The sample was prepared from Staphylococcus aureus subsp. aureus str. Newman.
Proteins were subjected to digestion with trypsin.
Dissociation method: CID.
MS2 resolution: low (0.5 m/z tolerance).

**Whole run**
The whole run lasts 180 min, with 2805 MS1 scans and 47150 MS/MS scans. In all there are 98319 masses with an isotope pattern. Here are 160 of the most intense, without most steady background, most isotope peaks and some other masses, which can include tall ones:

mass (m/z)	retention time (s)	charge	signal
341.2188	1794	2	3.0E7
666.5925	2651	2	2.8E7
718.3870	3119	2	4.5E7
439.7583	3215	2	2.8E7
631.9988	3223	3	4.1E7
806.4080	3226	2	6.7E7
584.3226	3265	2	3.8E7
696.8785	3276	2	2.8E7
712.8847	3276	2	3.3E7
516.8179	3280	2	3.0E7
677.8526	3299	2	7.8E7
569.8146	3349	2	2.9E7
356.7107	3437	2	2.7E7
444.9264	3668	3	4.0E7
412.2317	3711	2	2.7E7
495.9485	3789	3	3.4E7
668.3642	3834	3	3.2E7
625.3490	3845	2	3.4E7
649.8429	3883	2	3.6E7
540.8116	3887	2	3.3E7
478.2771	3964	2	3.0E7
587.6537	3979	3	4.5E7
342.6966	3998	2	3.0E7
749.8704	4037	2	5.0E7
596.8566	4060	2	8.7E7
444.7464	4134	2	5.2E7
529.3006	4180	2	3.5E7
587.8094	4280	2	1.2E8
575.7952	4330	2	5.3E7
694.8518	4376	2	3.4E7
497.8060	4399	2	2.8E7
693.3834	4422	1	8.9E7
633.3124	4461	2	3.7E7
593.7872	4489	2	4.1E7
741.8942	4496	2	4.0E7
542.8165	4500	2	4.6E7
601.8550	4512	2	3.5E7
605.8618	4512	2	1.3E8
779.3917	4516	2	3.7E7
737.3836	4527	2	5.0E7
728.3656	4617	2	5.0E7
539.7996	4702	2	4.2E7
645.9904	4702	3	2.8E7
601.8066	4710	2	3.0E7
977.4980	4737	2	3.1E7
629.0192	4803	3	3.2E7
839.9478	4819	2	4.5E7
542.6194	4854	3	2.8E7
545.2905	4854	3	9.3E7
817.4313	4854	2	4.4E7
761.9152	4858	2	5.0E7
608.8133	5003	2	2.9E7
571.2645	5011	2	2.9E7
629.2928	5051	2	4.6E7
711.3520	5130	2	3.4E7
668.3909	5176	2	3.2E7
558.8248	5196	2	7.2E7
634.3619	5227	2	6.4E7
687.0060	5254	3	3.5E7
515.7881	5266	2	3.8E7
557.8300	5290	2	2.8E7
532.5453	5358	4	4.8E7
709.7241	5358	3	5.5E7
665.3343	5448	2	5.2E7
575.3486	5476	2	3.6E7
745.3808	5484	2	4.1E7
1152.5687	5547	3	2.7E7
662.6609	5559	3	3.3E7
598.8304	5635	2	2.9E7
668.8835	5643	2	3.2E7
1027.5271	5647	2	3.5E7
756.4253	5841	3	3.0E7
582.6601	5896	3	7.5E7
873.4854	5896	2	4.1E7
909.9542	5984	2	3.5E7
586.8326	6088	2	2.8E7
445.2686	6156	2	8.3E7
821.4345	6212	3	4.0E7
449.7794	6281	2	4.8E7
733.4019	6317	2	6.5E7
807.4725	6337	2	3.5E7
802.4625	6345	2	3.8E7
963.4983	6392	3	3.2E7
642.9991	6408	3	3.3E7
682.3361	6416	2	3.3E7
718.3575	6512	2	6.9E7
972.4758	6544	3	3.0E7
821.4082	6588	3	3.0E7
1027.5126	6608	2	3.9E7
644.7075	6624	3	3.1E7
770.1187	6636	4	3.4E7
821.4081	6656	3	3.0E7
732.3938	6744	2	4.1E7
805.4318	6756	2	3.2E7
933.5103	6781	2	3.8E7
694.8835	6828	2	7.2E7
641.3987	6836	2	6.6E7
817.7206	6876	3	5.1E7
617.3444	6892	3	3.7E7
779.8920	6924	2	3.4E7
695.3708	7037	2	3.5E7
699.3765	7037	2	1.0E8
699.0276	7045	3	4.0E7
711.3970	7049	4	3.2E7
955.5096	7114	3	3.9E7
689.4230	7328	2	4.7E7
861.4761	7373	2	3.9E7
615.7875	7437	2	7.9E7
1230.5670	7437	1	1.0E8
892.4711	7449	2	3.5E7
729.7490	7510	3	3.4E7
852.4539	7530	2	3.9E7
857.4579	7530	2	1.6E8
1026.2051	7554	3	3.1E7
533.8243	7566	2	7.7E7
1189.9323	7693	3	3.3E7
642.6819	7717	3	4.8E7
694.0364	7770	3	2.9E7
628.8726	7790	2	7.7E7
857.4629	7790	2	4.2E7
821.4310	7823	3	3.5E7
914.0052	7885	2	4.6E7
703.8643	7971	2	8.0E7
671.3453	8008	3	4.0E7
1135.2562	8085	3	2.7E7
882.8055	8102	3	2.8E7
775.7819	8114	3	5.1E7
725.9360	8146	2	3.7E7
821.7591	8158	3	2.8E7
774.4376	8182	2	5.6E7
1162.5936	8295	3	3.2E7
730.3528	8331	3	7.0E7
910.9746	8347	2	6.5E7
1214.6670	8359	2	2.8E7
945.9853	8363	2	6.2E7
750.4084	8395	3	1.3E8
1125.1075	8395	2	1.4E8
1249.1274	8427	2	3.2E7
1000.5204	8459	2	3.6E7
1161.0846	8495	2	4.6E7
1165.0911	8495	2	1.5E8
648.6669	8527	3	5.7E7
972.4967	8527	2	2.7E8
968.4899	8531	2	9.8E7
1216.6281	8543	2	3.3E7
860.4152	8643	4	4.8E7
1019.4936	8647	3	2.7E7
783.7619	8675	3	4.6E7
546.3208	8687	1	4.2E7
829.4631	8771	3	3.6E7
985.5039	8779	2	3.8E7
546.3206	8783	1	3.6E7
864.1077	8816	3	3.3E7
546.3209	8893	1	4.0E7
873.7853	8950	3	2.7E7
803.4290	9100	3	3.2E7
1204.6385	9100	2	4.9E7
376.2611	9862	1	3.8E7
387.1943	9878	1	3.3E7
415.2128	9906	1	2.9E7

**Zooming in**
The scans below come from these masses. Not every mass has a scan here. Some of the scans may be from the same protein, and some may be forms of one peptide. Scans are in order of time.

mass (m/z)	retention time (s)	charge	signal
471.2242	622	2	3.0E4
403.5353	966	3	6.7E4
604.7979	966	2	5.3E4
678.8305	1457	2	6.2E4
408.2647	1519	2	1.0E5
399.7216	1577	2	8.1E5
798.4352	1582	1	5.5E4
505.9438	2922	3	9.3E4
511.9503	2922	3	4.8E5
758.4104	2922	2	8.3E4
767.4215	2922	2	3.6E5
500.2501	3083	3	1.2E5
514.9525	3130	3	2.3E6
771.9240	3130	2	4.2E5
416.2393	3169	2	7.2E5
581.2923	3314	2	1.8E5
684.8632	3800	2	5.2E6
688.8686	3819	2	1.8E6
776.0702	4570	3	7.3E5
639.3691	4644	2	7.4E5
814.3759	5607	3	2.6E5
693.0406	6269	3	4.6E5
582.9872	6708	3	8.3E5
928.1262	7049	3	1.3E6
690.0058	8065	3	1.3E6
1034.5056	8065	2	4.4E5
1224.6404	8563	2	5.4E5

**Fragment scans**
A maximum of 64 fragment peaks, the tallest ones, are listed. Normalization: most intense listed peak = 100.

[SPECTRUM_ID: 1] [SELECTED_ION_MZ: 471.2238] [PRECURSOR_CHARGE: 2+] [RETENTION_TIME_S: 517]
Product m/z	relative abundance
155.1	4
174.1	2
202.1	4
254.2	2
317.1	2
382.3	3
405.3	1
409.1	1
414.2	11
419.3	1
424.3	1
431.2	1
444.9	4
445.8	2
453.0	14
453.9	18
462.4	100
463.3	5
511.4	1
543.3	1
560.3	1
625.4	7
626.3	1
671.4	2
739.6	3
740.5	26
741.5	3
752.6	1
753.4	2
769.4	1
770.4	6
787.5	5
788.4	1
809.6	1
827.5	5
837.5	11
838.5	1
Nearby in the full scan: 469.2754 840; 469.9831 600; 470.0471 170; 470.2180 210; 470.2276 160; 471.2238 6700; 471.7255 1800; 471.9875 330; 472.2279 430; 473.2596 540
First choice: NSDNEQVK(+8.01)
How sure: 99%
Peaks accounted for:
- y1, 155.1
- a2, 174.1
- b2, 202.1
- y2, 254.2
- b3, 317.1
- y3, 382.3
- b4-17 or y7^2, 414.2
- b4, 431.2
- prec-18^2, 462.4
- b5, 560.3
- y5, 625.4
- y5 iso1, 626.3
- y6, 740.5
- y6 iso1, 741.5
- b7-18, 769.4
- b7-17, 770.4
- b7, 787.5
- b7 iso1, 788.4
- y7, 827.5

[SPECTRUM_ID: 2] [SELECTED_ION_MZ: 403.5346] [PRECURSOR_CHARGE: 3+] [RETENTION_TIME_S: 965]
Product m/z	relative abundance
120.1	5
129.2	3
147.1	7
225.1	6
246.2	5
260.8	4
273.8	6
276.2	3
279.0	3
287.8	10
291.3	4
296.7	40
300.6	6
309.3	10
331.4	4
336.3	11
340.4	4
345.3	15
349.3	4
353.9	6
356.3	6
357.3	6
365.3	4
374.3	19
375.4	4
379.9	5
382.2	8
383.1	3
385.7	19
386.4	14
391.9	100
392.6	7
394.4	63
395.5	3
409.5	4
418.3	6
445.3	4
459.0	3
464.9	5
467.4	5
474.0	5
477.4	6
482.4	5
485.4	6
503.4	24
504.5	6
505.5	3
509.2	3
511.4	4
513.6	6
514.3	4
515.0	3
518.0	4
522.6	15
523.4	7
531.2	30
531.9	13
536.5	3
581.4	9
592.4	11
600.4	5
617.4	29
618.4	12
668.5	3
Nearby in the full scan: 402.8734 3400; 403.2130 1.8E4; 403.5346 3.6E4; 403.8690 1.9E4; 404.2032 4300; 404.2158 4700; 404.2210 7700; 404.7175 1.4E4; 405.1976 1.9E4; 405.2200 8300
First choice: FKNSDNEQVK
How sure: 99%
Peaks accounted for:
- y2, 246.2
- b2, 276.2
- b5-18^2, 287.8
- b5^2, 296.7
- y5^2, 309.3
- y3-18, 356.3
- y3, 374.3
- y3 iso1, 375.4
- b4, 477.4
- y4-18, 485.4
- y4, 503.4
- y4 iso1, 504.5
- b5, 592.4
- y5, 617.4
- y5 iso1, 618.4

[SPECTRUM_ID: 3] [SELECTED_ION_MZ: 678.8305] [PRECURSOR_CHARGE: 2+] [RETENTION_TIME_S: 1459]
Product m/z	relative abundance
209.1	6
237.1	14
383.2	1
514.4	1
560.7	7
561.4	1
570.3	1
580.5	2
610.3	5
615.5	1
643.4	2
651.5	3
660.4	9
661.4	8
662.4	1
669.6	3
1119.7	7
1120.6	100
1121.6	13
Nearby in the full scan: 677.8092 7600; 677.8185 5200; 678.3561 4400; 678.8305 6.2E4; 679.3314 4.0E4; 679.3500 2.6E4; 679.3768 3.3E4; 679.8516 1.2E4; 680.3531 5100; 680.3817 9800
First choice: HVPSSFNSQSTR(+10.01)
How sure: 60%
Peaks accounted for:
- a2, 209.1
- b2, 237.1
- y10^2, 560.7
- y11^2, 610.3
- prec-18^2, 669.6
- y10, 1120.6
- y10 iso1, 1121.6

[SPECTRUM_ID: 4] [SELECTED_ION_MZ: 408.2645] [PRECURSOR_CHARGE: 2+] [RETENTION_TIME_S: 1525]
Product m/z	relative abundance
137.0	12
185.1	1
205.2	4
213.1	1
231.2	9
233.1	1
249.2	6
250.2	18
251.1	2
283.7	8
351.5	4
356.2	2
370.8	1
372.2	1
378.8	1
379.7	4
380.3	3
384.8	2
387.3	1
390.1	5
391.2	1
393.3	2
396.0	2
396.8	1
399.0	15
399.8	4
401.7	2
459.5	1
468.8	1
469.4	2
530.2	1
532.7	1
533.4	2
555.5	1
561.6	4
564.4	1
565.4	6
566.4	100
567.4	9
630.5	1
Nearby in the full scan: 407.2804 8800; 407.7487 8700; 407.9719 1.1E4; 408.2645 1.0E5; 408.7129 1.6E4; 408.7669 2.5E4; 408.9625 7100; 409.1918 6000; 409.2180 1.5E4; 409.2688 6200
First choice: LK(+8.01)PIGNR(+10.01)
How sure: 98%
Peaks accounted for:
- b4^2, 231.2
- b2, 250.2
- y5^2, 283.7
- prec-18^2, 399.0
- y5, 566.4
- y5 iso1, 567.4

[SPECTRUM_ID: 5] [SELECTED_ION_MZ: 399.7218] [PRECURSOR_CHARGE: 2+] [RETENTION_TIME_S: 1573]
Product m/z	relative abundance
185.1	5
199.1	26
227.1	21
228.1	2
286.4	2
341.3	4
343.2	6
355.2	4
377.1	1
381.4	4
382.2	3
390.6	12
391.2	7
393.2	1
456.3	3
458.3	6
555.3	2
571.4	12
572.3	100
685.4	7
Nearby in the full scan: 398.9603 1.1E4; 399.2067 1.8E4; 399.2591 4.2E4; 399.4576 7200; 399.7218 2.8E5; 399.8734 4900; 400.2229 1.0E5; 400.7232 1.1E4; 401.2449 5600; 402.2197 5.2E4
First choice: LLNDGTR(+10.01)
How sure: 99%
Peaks accounted for:
- y1, 185.1
- a2, 199.1
- b2, 227.1
- b3, 341.3
- y3, 343.2
- prec-18^2, 390.6
- b4, 456.3
- y4, 458.3
- y5-17, 555.3
- y5, 572.3
- y6, 685.4

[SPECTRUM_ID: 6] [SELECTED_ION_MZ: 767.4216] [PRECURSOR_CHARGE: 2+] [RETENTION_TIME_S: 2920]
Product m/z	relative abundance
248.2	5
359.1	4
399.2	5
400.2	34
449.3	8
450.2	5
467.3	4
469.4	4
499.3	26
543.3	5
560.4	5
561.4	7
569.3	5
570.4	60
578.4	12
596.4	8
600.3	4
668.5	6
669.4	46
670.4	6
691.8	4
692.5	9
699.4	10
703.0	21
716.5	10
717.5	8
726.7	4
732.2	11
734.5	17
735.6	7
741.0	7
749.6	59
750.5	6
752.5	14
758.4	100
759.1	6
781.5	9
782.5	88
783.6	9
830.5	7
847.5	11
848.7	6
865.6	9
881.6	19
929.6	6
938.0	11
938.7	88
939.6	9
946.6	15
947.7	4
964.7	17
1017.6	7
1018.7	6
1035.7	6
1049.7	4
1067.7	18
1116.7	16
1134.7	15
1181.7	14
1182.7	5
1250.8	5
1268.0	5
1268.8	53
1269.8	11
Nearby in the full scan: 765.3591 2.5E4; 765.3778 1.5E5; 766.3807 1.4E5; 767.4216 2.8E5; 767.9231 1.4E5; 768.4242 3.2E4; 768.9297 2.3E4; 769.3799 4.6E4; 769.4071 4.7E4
First choice: EK(+8.01)SNEGVIVAVGTGR(+10.01)
How sure: 99%
Peaks accounted for:
- b2-18, 248.2
- y4, 400.2
- b4-18, 449.3
- b4, 467.3
- y5, 499.3
- y6, 570.4
- b5-18, 578.4
- b5, 596.4
- y7, 669.4
- y7 iso1, 670.4
- y14^2, 703.0
- b7-18, 734.5
- b7-18 iso1, 735.6
- b7, 752.5
- prec-18^2, 758.4
- y8, 782.5
- y8 iso1, 783.6
- b8-18, 847.5
- b8-18 iso1, 848.7
- b8, 865.6
- y9, 881.6
- y10, 938.7
- y10 iso1, 939.6
- b9-18, 946.6
- b9, 964.7
- b10-18, 1017.6
- b10, 1035.7
- y11-18, 1049.7
- y11, 1067.7
- b11-18, 1116.7
- b11, 1134.7
- y12, 1181.7
- y12 iso1, 1182.7
- y13-18, 1250.8
- y13, 1268.8
- y13 iso1, 1269.8

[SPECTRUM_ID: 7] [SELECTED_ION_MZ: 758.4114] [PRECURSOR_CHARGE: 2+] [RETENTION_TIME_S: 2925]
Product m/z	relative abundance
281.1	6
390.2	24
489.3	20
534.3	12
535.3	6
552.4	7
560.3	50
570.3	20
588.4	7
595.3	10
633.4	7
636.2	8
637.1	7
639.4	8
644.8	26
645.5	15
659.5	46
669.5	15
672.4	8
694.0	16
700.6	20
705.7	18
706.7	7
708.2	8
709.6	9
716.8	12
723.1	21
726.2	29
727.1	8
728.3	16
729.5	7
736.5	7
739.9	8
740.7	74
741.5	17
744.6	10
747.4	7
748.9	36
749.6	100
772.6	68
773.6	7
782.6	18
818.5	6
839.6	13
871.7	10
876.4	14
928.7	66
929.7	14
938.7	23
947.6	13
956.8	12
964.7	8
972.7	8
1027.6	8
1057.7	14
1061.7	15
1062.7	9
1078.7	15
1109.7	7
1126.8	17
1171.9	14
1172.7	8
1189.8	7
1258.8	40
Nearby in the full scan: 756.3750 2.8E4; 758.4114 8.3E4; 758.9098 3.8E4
First choice: EKSNEGVIVAVGTGR
How sure: 99%
Peaks accounted for:
- y4, 390.2
- y5, 489.3
- y6, 560.3
- b5-18, 570.3
- b5, 588.4
- b6, 645.5
- y7, 659.5
- y14^2, 694.0
- prec-18^2, 749.6
- y8, 772.6
- y8 iso1, 773.6
- y9, 871.7
- y10, 928.7
- y10 iso1, 929.7
- b10, 1027.6
- y11, 1057.7
- b11-17, 1109.7
- b11, 1126.8
- y13, 1258.8

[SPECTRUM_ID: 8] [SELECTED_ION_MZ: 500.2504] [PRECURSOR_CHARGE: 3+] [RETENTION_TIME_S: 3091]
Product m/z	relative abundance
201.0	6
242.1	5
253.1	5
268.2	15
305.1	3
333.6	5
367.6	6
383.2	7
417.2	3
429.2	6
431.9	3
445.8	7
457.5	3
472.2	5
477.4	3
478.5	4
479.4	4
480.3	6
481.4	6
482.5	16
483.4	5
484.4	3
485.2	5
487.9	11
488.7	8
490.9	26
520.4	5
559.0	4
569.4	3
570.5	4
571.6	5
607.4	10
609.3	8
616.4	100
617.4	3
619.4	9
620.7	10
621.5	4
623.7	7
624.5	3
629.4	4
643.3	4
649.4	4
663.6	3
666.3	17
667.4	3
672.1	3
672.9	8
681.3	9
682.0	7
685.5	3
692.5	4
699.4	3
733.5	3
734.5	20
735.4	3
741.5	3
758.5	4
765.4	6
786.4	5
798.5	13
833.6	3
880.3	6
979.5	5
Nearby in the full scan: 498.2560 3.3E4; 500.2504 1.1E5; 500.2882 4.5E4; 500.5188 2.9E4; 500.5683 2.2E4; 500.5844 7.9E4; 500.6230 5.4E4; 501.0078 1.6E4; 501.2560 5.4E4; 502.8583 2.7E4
First choice: HDINEGVDVHDLK(+8.01)
How sure: 99%
Peaks accounted for:
- b2, 253.1
- y2, 268.2
- y8^2, 445.8
- b4, 480.3
- y4, 520.4
- b11-18^2, 607.4
- b5, 609.3
- b11^2, 616.4
- y5, 619.4
- b6, 666.3
- b6 iso1, 667.4
- b12^2, 672.9
- y12^2, 681.3
- y6, 734.5
- y6 iso1, 735.4
- b7, 765.4
- y7, 833.6
- b8, 880.3
- b9, 979.5

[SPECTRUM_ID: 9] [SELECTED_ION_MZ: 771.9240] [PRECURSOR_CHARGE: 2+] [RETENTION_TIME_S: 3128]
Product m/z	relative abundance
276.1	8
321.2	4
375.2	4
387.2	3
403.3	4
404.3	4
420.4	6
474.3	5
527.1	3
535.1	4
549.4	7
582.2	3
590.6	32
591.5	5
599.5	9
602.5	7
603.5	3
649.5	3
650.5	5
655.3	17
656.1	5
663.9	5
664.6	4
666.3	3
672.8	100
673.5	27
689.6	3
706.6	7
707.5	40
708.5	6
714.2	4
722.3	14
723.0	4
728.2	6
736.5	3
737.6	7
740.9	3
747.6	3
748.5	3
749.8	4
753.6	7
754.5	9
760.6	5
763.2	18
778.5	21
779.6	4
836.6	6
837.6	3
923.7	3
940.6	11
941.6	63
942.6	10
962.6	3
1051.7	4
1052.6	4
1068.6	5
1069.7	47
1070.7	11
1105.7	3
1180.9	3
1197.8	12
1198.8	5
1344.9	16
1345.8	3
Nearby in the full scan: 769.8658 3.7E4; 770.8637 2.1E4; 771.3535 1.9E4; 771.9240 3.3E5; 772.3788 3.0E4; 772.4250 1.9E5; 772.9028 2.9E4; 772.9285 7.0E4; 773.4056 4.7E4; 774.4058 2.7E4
First choice: VVFQQYAGTEVK(+8.01)R(+10.01)
How sure: 99%
Peaks accounted for:
- y2, 321.2
- y3-17, 403.3
- y3, 420.4
- b4, 474.3
- y4, 549.4
- y10-18^2, 590.6
- y10^2, 599.5
- b5, 602.5
- b5 iso1, 603.5
- y5, 650.5
- y11^2, 672.8
- y6-18, 689.6
- y6, 707.5
- y6 iso1, 708.5
- b6-18, 747.6
- b6-17, 748.5
- y7-18, 760.6
- prec-18^2, 763.2
- y7, 778.5
- y7 iso1, 779.6
- b7, 836.6
- b7 iso1, 837.6
- y8-18, 923.7
- y8, 941.6
- y8 iso1, 942.6
- y9-18, 1051.7
- y9, 1069.7
- y9 iso1, 1070.7
- b10-18, 1105.7
- y10, 1197.8
- y10 iso1, 1198.8
- y11, 1344.9
- y11 iso1, 1345.8

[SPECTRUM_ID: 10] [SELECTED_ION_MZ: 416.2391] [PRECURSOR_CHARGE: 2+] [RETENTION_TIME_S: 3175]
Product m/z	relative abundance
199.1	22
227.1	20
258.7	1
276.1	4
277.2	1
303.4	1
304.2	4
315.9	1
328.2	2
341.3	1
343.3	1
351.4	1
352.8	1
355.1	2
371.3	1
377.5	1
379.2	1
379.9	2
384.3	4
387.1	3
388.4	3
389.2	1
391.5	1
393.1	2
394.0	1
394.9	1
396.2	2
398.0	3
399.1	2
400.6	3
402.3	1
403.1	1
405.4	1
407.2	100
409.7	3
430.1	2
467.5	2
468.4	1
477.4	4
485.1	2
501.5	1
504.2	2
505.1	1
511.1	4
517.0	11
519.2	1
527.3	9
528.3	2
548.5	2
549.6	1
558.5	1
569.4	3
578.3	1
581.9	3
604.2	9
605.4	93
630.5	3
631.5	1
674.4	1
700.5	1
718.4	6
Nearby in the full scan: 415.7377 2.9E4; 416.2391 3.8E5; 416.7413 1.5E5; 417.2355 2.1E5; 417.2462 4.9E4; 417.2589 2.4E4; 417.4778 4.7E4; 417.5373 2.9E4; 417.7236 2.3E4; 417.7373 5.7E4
First choice: LISYAEK(+8.01)
How sure: 80%
Peaks accounted for:
- a2, 199.1
- b2, 227.1
- y3, 355.1
- prec-18^2, 407.2
- b4, 477.4
- y5, 605.4
- y6, 718.4

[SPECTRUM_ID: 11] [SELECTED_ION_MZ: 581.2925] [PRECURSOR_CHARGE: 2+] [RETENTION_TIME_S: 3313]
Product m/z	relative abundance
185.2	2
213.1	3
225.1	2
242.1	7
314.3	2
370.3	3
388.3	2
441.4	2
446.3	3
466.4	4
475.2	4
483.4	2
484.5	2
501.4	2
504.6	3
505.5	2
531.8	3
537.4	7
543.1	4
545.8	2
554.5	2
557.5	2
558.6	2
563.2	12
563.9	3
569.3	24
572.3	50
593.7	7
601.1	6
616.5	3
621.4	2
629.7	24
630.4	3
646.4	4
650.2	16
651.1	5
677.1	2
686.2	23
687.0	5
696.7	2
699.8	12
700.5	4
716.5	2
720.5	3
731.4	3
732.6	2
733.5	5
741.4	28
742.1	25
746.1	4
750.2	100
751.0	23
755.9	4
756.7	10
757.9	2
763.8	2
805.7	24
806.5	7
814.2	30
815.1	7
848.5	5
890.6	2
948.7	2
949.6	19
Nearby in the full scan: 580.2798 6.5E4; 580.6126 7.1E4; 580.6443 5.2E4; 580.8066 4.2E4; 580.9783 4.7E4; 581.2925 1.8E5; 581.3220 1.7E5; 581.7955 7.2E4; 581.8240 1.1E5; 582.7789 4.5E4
First choice: VLTDSAEFNR(+10.01)
How sure: 99%
Peaks accounted for:
- b2, 213.1
- b3, 314.3
- y3, 446.3
- b6-18, 569.3
- prec-18^2, 572.3
- y5, 646.4
- y6, 733.5
- y7, 848.5
- y8, 949.6

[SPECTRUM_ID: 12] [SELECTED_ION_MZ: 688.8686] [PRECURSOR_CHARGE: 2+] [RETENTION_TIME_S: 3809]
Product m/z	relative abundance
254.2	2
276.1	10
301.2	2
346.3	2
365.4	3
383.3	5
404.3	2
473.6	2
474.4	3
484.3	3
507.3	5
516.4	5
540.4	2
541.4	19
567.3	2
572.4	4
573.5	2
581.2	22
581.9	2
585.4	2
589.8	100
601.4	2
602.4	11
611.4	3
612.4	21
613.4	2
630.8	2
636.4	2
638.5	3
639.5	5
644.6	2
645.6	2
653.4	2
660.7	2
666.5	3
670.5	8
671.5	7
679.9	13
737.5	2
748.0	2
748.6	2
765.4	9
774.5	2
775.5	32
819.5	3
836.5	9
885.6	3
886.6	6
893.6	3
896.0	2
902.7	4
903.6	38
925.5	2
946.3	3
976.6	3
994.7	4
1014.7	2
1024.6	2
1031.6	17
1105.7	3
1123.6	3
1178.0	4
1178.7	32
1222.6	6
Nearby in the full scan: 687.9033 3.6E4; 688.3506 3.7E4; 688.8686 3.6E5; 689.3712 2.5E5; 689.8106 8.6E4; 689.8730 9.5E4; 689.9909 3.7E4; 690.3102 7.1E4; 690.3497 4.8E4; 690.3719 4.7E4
Against scan 9, the neutral mass is about 166.11 Da lighter. The peaks in common include that scan's b4, b5 and b7. Shifted by that mass: that scan's y3 to 254.2 (y2 here), y4 to 383.3 (y3 here), y5 to 484.3 (y4 here), y6 to 541.4 (y5 here), y7 to 612.4 (y6 here).
First choice: VVFQQYAGTEVK(+8.01)
How sure: 99%
Peaks accounted for:
- y2, 254.2
- b3, 346.3
- y3, 383.3
- b4, 474.4
- y4, 484.3
- y9^2, 516.4
- y5, 541.4
- b5-17, 585.4
- y10^2, 589.8
- b5, 602.4
- y6, 612.4
- y6 iso1, 613.4
- y11^2, 639.5
- prec-18^2, 679.9
- a6, 737.5
- b6, 765.4
- y7, 775.5
- b7-17, 819.5
- b7, 836.5
- y8-18, 885.6
- y8-17, 886.6
- b8, 893.6
- y8, 903.6
- b9-18, 976.6
- b9, 994.7
- y9, 1031.6
- b10-18, 1105.7
- b10, 1123.6
- y10, 1178.7
- b11, 1222.6

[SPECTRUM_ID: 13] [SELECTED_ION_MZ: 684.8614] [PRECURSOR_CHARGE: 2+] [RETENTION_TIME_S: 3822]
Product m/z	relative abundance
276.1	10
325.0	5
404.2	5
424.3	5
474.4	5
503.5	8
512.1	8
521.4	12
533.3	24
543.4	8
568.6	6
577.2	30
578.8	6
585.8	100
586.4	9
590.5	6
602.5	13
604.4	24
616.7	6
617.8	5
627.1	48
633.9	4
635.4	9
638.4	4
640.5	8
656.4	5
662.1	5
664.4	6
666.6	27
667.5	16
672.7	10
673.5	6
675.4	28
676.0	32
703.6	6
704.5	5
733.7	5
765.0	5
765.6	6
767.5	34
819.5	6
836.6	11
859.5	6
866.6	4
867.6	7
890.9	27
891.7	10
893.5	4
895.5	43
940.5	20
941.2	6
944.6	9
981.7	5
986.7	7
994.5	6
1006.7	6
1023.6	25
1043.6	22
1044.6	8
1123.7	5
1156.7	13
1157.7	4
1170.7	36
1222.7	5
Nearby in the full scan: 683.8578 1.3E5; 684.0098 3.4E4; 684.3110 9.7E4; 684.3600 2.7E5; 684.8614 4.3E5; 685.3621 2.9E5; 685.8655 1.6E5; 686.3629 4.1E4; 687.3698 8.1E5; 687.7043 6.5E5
Compared with scan 12, this peptide measures about 8.01 Da lighter. Recurring here: that scan's b4, b5, b7, b8, b9, b10 and b11. Moved by the same mass: that scan's y5 to 533.3, y6 to 604.4, y7 to 767.5, y8 to 895.5, y9 to 1023.6.
First choice: VVFQQYAGTEVK
How sure: 99%
Peaks accounted for:
- b4, 474.4
- y9-18^2, 503.5
- y5, 533.3
- y10^2, 585.8
- b5, 602.5
- y6, 604.4
- y11^2, 635.4
- prec-18^2, 676.0
- y7, 767.5
- b7-17, 819.5
- b7, 836.6
- b8, 893.5
- y8, 895.5
- b9, 994.5
- y9, 1023.6
- b10, 1123.7
- y10, 1170.7
- b11, 1222.7

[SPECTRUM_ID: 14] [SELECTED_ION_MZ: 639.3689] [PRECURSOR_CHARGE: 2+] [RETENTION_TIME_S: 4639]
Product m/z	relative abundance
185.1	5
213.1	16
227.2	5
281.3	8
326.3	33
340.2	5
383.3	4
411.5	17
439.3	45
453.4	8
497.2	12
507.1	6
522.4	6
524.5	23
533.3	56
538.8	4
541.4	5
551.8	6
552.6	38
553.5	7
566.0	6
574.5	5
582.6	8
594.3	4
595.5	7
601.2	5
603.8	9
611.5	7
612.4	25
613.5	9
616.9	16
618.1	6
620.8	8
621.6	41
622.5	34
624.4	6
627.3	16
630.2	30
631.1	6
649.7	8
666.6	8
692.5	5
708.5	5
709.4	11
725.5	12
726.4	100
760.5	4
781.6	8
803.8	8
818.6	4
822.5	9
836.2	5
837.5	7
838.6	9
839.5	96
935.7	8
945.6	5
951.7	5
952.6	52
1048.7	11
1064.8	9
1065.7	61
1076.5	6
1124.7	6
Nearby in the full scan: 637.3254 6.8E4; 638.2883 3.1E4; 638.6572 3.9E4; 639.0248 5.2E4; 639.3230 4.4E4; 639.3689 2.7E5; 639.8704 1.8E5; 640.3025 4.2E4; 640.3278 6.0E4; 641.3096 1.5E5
First choice: IVLLLNDNNNK(+8.01)
How sure: 99%
Peaks accounted for:
- a2, 185.1
- b2, 213.1
- b3, 326.3
- y3, 383.3
- a4 or y7-18^2, 411.5
- b4, 439.3
- y4, 497.2
- y9-18^2 or a5, 524.5
- y9^2, 533.3
- b5, 552.6
- b5 iso1, 553.5
- y5-18, 594.3
- y5, 612.4
- y5 iso1, 613.5
- prec-18^2, 630.2
- b6, 666.6
- y6-18, 708.5
- y6-17, 709.4
- y6, 726.4
- b7, 781.6
- y7-17, 822.5
- y7, 839.5
- y8, 952.6
- y9, 1065.7

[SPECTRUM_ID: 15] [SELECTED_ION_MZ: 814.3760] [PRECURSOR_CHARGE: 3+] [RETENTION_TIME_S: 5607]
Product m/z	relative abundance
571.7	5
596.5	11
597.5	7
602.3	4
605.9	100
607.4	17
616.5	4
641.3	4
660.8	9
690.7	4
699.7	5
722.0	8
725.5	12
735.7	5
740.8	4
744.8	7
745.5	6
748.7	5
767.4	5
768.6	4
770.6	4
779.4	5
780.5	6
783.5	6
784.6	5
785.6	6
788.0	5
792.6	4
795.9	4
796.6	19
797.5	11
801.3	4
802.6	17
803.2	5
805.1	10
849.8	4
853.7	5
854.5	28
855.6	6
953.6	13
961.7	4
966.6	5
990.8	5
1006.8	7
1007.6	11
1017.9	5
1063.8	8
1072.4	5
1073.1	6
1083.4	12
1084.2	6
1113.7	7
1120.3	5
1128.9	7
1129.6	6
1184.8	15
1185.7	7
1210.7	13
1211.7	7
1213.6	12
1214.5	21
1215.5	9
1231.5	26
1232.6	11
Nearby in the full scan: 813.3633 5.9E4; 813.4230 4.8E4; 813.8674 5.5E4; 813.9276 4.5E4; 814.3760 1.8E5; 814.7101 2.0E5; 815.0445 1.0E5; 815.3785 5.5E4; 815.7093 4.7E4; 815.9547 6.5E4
First choice: QFMGSHLEDDAPC(+57.02)VEENAIIR(+10.01)
How sure: 99%
Peaks accounted for:
- y5, 596.5
- y10^2, 605.9
- b11-18^2, 607.4
- y6, 725.5
- y7, 854.5
- y7 iso1, 855.6
- y8, 953.6
- y19^2, 1083.4
- y9, 1113.7
- y10, 1210.7
- y10 iso1, 1211.7
- b11-18, 1213.6
- b11-17, 1214.5
- b11-17 iso1, 1215.5
- b11, 1231.5
- b11 iso1, 1232.6

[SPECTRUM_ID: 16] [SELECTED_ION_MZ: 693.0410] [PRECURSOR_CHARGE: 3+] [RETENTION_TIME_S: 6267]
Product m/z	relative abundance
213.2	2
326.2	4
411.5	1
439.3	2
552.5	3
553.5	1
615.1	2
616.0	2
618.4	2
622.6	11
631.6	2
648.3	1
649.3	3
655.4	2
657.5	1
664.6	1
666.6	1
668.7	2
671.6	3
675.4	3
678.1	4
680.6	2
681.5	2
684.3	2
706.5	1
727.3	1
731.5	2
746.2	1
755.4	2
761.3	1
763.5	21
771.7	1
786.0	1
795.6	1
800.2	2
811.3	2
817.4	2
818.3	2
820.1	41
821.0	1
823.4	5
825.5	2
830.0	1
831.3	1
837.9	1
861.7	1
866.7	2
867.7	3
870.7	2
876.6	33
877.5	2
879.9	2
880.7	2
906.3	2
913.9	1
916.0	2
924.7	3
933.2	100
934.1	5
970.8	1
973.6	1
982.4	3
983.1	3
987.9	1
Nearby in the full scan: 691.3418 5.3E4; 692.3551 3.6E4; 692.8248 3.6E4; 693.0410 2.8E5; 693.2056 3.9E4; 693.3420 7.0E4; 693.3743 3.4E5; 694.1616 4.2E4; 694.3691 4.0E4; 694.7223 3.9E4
Relative to scan 14, this peptide measures about 799.38 Da heavier. Recurring here: that scan's b3 and b5. Shifted by that mass, divided by the ion's charge: scan 14's y9^2 to 933.2 (y15^2 here).
First choice: IVLLLNDNNNK(+8.01)FWDNTK(+8.01)
How sure: 99%
Peaks accounted for:
- b3, 326.2
- b5, 552.5
- b5 iso1, 553.5
- y15^3, 622.6
- y5, 671.6
- y12^2 or b7-18, 763.5
- y13^2, 820.1
- y14^2, 876.6
- y15^2, 933.2

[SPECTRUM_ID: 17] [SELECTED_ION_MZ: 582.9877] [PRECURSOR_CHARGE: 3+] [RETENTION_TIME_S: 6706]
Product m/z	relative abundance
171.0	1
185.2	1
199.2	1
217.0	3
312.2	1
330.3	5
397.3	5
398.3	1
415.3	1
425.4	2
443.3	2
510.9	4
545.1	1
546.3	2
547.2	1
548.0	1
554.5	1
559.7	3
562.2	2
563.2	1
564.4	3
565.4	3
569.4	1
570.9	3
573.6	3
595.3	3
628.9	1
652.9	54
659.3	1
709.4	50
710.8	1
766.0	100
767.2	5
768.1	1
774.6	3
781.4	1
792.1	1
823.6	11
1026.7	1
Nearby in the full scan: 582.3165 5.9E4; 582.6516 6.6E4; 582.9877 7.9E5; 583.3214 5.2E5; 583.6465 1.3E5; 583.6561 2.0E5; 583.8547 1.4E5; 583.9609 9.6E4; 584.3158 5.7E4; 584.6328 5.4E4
First choice: no peptide assigned

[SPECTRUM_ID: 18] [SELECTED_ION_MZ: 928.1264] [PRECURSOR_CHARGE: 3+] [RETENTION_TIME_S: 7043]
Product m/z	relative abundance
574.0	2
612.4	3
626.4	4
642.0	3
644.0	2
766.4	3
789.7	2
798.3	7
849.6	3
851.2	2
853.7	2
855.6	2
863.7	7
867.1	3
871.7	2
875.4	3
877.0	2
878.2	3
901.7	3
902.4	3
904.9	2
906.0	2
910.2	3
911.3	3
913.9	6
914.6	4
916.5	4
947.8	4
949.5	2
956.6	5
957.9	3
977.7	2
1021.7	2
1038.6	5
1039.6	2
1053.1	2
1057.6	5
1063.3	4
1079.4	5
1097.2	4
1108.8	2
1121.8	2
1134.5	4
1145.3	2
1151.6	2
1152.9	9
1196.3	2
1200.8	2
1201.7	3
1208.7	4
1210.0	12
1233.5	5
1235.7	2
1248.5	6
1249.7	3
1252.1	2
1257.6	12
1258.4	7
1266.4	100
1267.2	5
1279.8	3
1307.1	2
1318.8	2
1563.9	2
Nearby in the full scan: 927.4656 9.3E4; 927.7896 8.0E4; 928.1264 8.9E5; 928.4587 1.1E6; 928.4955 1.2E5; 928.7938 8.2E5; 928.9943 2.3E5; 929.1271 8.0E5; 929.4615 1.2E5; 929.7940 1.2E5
First choice: GIGASLQHYNPLVDEMTSNEFNIPK(+8.01)
How sure: 90%
Peaks accounted for:
- y13^2, 766.4
- b17^2, 913.9
- y8, 956.6
- y9, 1057.6
- b21^2, 1152.9
- b22^2, 1210.0
- b23-17^2 or b23-18^2, 1257.6
- b23^2, 1266.4

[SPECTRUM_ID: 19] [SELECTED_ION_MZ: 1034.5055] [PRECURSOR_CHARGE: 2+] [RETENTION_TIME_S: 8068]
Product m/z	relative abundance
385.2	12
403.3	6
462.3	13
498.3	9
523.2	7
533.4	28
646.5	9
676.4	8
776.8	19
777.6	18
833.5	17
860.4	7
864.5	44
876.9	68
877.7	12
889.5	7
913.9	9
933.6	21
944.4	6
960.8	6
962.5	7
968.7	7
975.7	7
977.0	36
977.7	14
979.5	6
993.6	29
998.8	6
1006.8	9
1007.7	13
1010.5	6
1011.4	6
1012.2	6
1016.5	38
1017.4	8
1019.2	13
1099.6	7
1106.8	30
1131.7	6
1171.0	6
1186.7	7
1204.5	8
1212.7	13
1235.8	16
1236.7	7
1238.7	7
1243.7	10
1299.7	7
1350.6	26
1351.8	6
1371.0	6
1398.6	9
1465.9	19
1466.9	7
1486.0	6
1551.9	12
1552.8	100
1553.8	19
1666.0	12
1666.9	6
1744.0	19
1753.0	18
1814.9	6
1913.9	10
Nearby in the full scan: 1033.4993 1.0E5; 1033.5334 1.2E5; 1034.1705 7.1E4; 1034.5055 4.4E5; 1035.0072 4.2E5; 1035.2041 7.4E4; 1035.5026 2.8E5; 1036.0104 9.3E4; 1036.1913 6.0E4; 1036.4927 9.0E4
First choice: DSISISDDELESMIAHAVK(+8.01)
How sure: 99%
Peaks accounted for:
- b4-18, 385.2
- b4, 403.3
- y4, 462.3
- b5-18, 498.3
- y5, 533.4
- y6, 646.5
- b8, 833.5
- y8, 864.5
- y16^2, 876.9
- y17^2, 933.6
- b9-18, 944.4
- b9, 962.5
- y9-18, 975.7
- y18^2, 977.0
- y9, 993.6
- y10, 1106.8
- b11-18, 1186.7
- b11, 1204.5
- y11, 1235.8
- y11 iso1, 1236.7
- y12, 1350.6
- y13, 1465.9
- y13 iso1, 1466.9
- y14, 1552.8
- y14 iso1, 1553.8
- y15, 1666.0
- y15 iso1, 1666.9
- b16, 1744.0
- y16, 1753.0
- b17, 1814.9
- b18, 1913.9

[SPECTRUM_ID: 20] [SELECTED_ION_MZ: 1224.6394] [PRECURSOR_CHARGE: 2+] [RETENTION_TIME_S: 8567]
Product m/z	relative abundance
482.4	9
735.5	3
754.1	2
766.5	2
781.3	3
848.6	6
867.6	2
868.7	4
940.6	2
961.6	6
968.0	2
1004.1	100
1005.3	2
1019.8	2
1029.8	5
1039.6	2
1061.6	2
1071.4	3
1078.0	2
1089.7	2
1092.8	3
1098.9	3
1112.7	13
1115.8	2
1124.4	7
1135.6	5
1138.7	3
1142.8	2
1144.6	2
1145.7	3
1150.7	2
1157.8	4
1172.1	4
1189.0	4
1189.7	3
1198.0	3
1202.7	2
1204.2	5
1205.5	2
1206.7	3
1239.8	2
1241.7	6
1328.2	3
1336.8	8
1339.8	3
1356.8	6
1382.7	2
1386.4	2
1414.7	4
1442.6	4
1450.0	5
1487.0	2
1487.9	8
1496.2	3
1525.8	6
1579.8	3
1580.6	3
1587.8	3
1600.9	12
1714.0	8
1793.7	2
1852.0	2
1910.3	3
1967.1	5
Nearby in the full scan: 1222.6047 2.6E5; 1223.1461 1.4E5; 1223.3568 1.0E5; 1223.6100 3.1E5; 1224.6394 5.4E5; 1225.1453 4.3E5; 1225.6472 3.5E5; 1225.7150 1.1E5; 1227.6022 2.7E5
First choice: ALAADPPVILMDEPFSALDPISR(+10.01)
How sure: 99%
Peaks accounted for:
- y4, 482.4
- b8, 735.5
- b9, 848.6
- y8, 868.7
- b10, 961.6
- y18^2, 1004.1
- y19^2, 1061.6
- b11, 1092.8
- y10, 1112.7
- b12-18, 1189.7
- y11, 1241.7
- b13, 1336.8
- y12-17, 1339.8
- y12, 1356.8
- y13, 1487.9
- y14, 1600.9
- y15, 1714.0
- b18, 1852.0
- b19, 1967.1

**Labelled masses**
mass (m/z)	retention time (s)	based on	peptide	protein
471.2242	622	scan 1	NSDNEQVK(+8.01)	Uncharacterized protein (A0A0H3KGW2)
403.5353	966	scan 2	FKNSDNEQVK	Uncharacterized protein (A0A0H3KGW2)
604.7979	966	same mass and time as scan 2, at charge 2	FKNSDNEQVK	Uncharacterized protein (A0A0H3KGW2)
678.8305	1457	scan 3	HVPSSFNSQSTR(+10.01) (uncertain)	Uncharacterized protein (A0A0H3K9I0), if the peptide is right
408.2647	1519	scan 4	LK(+8.01)PIGNR(+10.01)	groES
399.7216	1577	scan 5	LLNDGTR(+10.01)	groES
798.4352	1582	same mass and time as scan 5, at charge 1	LLNDGTR(+10.01)	groES
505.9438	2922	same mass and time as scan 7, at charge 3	EKSNEGVIVAVGTGR	groES
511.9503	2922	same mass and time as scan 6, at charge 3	EK(+8.01)SNEGVIVAVGTGR(+10.01)	groES
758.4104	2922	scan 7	EKSNEGVIVAVGTGR	groES
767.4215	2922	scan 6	EK(+8.01)SNEGVIVAVGTGR(+10.01)	groES
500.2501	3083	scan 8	HDINEGVDVHDLK(+8.01)	secDF
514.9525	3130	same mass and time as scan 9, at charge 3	VVFQQYAGTEVK(+8.01)R(+10.01)	groES
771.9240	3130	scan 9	VVFQQYAGTEVK(+8.01)R(+10.01)	groES
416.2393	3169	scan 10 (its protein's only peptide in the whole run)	LISYAEK(+8.01) (uncertain)	RLX protein (A0A499S1I8), if the peptide is right (rests on one peptide)
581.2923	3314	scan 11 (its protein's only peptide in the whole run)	VLTDSAEFNR(+10.01)	radA (rests on one peptide)
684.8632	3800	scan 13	VVFQQYAGTEVK	groES
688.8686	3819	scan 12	VVFQQYAGTEVK(+8.01)	groES
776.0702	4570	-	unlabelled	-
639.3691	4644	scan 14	IVLLLNDNNNK(+8.01)	Uncharacterized protein (A0A0H3K9I0)
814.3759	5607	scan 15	QFMGSHLEDDAPC(+57.02)VEENAIIR(+10.01)	Carnitine transport ATP-binding protein OpuCA (A0A0H3K7J7)
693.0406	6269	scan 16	IVLLLNDNNNK(+8.01)FWDNTK(+8.01)	Uncharacterized protein (A0A0H3K9I0)
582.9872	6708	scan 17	unlabelled	-
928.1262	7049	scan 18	GIGASLQHYNPLVDEMTSNEFNIPK(+8.01)	Uncharacterized protein (A0A0H3K9I0)
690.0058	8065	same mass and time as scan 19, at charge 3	DSISISDDELESMIAHAVK(+8.01)	Uncharacterized protein (A0A0H3K9I0)
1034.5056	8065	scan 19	DSISISDDELESMIAHAVK(+8.01)	Uncharacterized protein (A0A0H3K9I0)
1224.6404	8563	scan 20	ALAADPPVILMDEPFSALDPISR(+10.01)	Carnitine transport ATP-binding protein OpuCA (A0A0H3K7J7)

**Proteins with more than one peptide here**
- Scans 1 and 2: 2 peptides of Uncharacterized protein (NWMN_1526, A0A0H3KGW2). These scans cover residues 14-23 of its 48 residues.
- Scans 4, 5, 6, 7, 9, 12 and 13: 5 peptides of Co-chaperonin GroES (groES, A6QIM8). These scans cover residues 2-8, 32-53 and 64-76 of its 94 residues.
- Scans 14, 16, 18 and 19: 4 peptides of Uncharacterized protein (NWMN_1941, A0A0H3K9I0). These scans cover residues 28-46, 59-75 and 151-175 of its 208 residues. Scan 3 may belong here too.
- Scans 15 and 20: 2 peptides of Carnitine transport ATP-binding protein OpuCA (NWMN_0690, A0A0H3K7J7). These scans cover residues 149-171 and 234-254 of its 325 residues.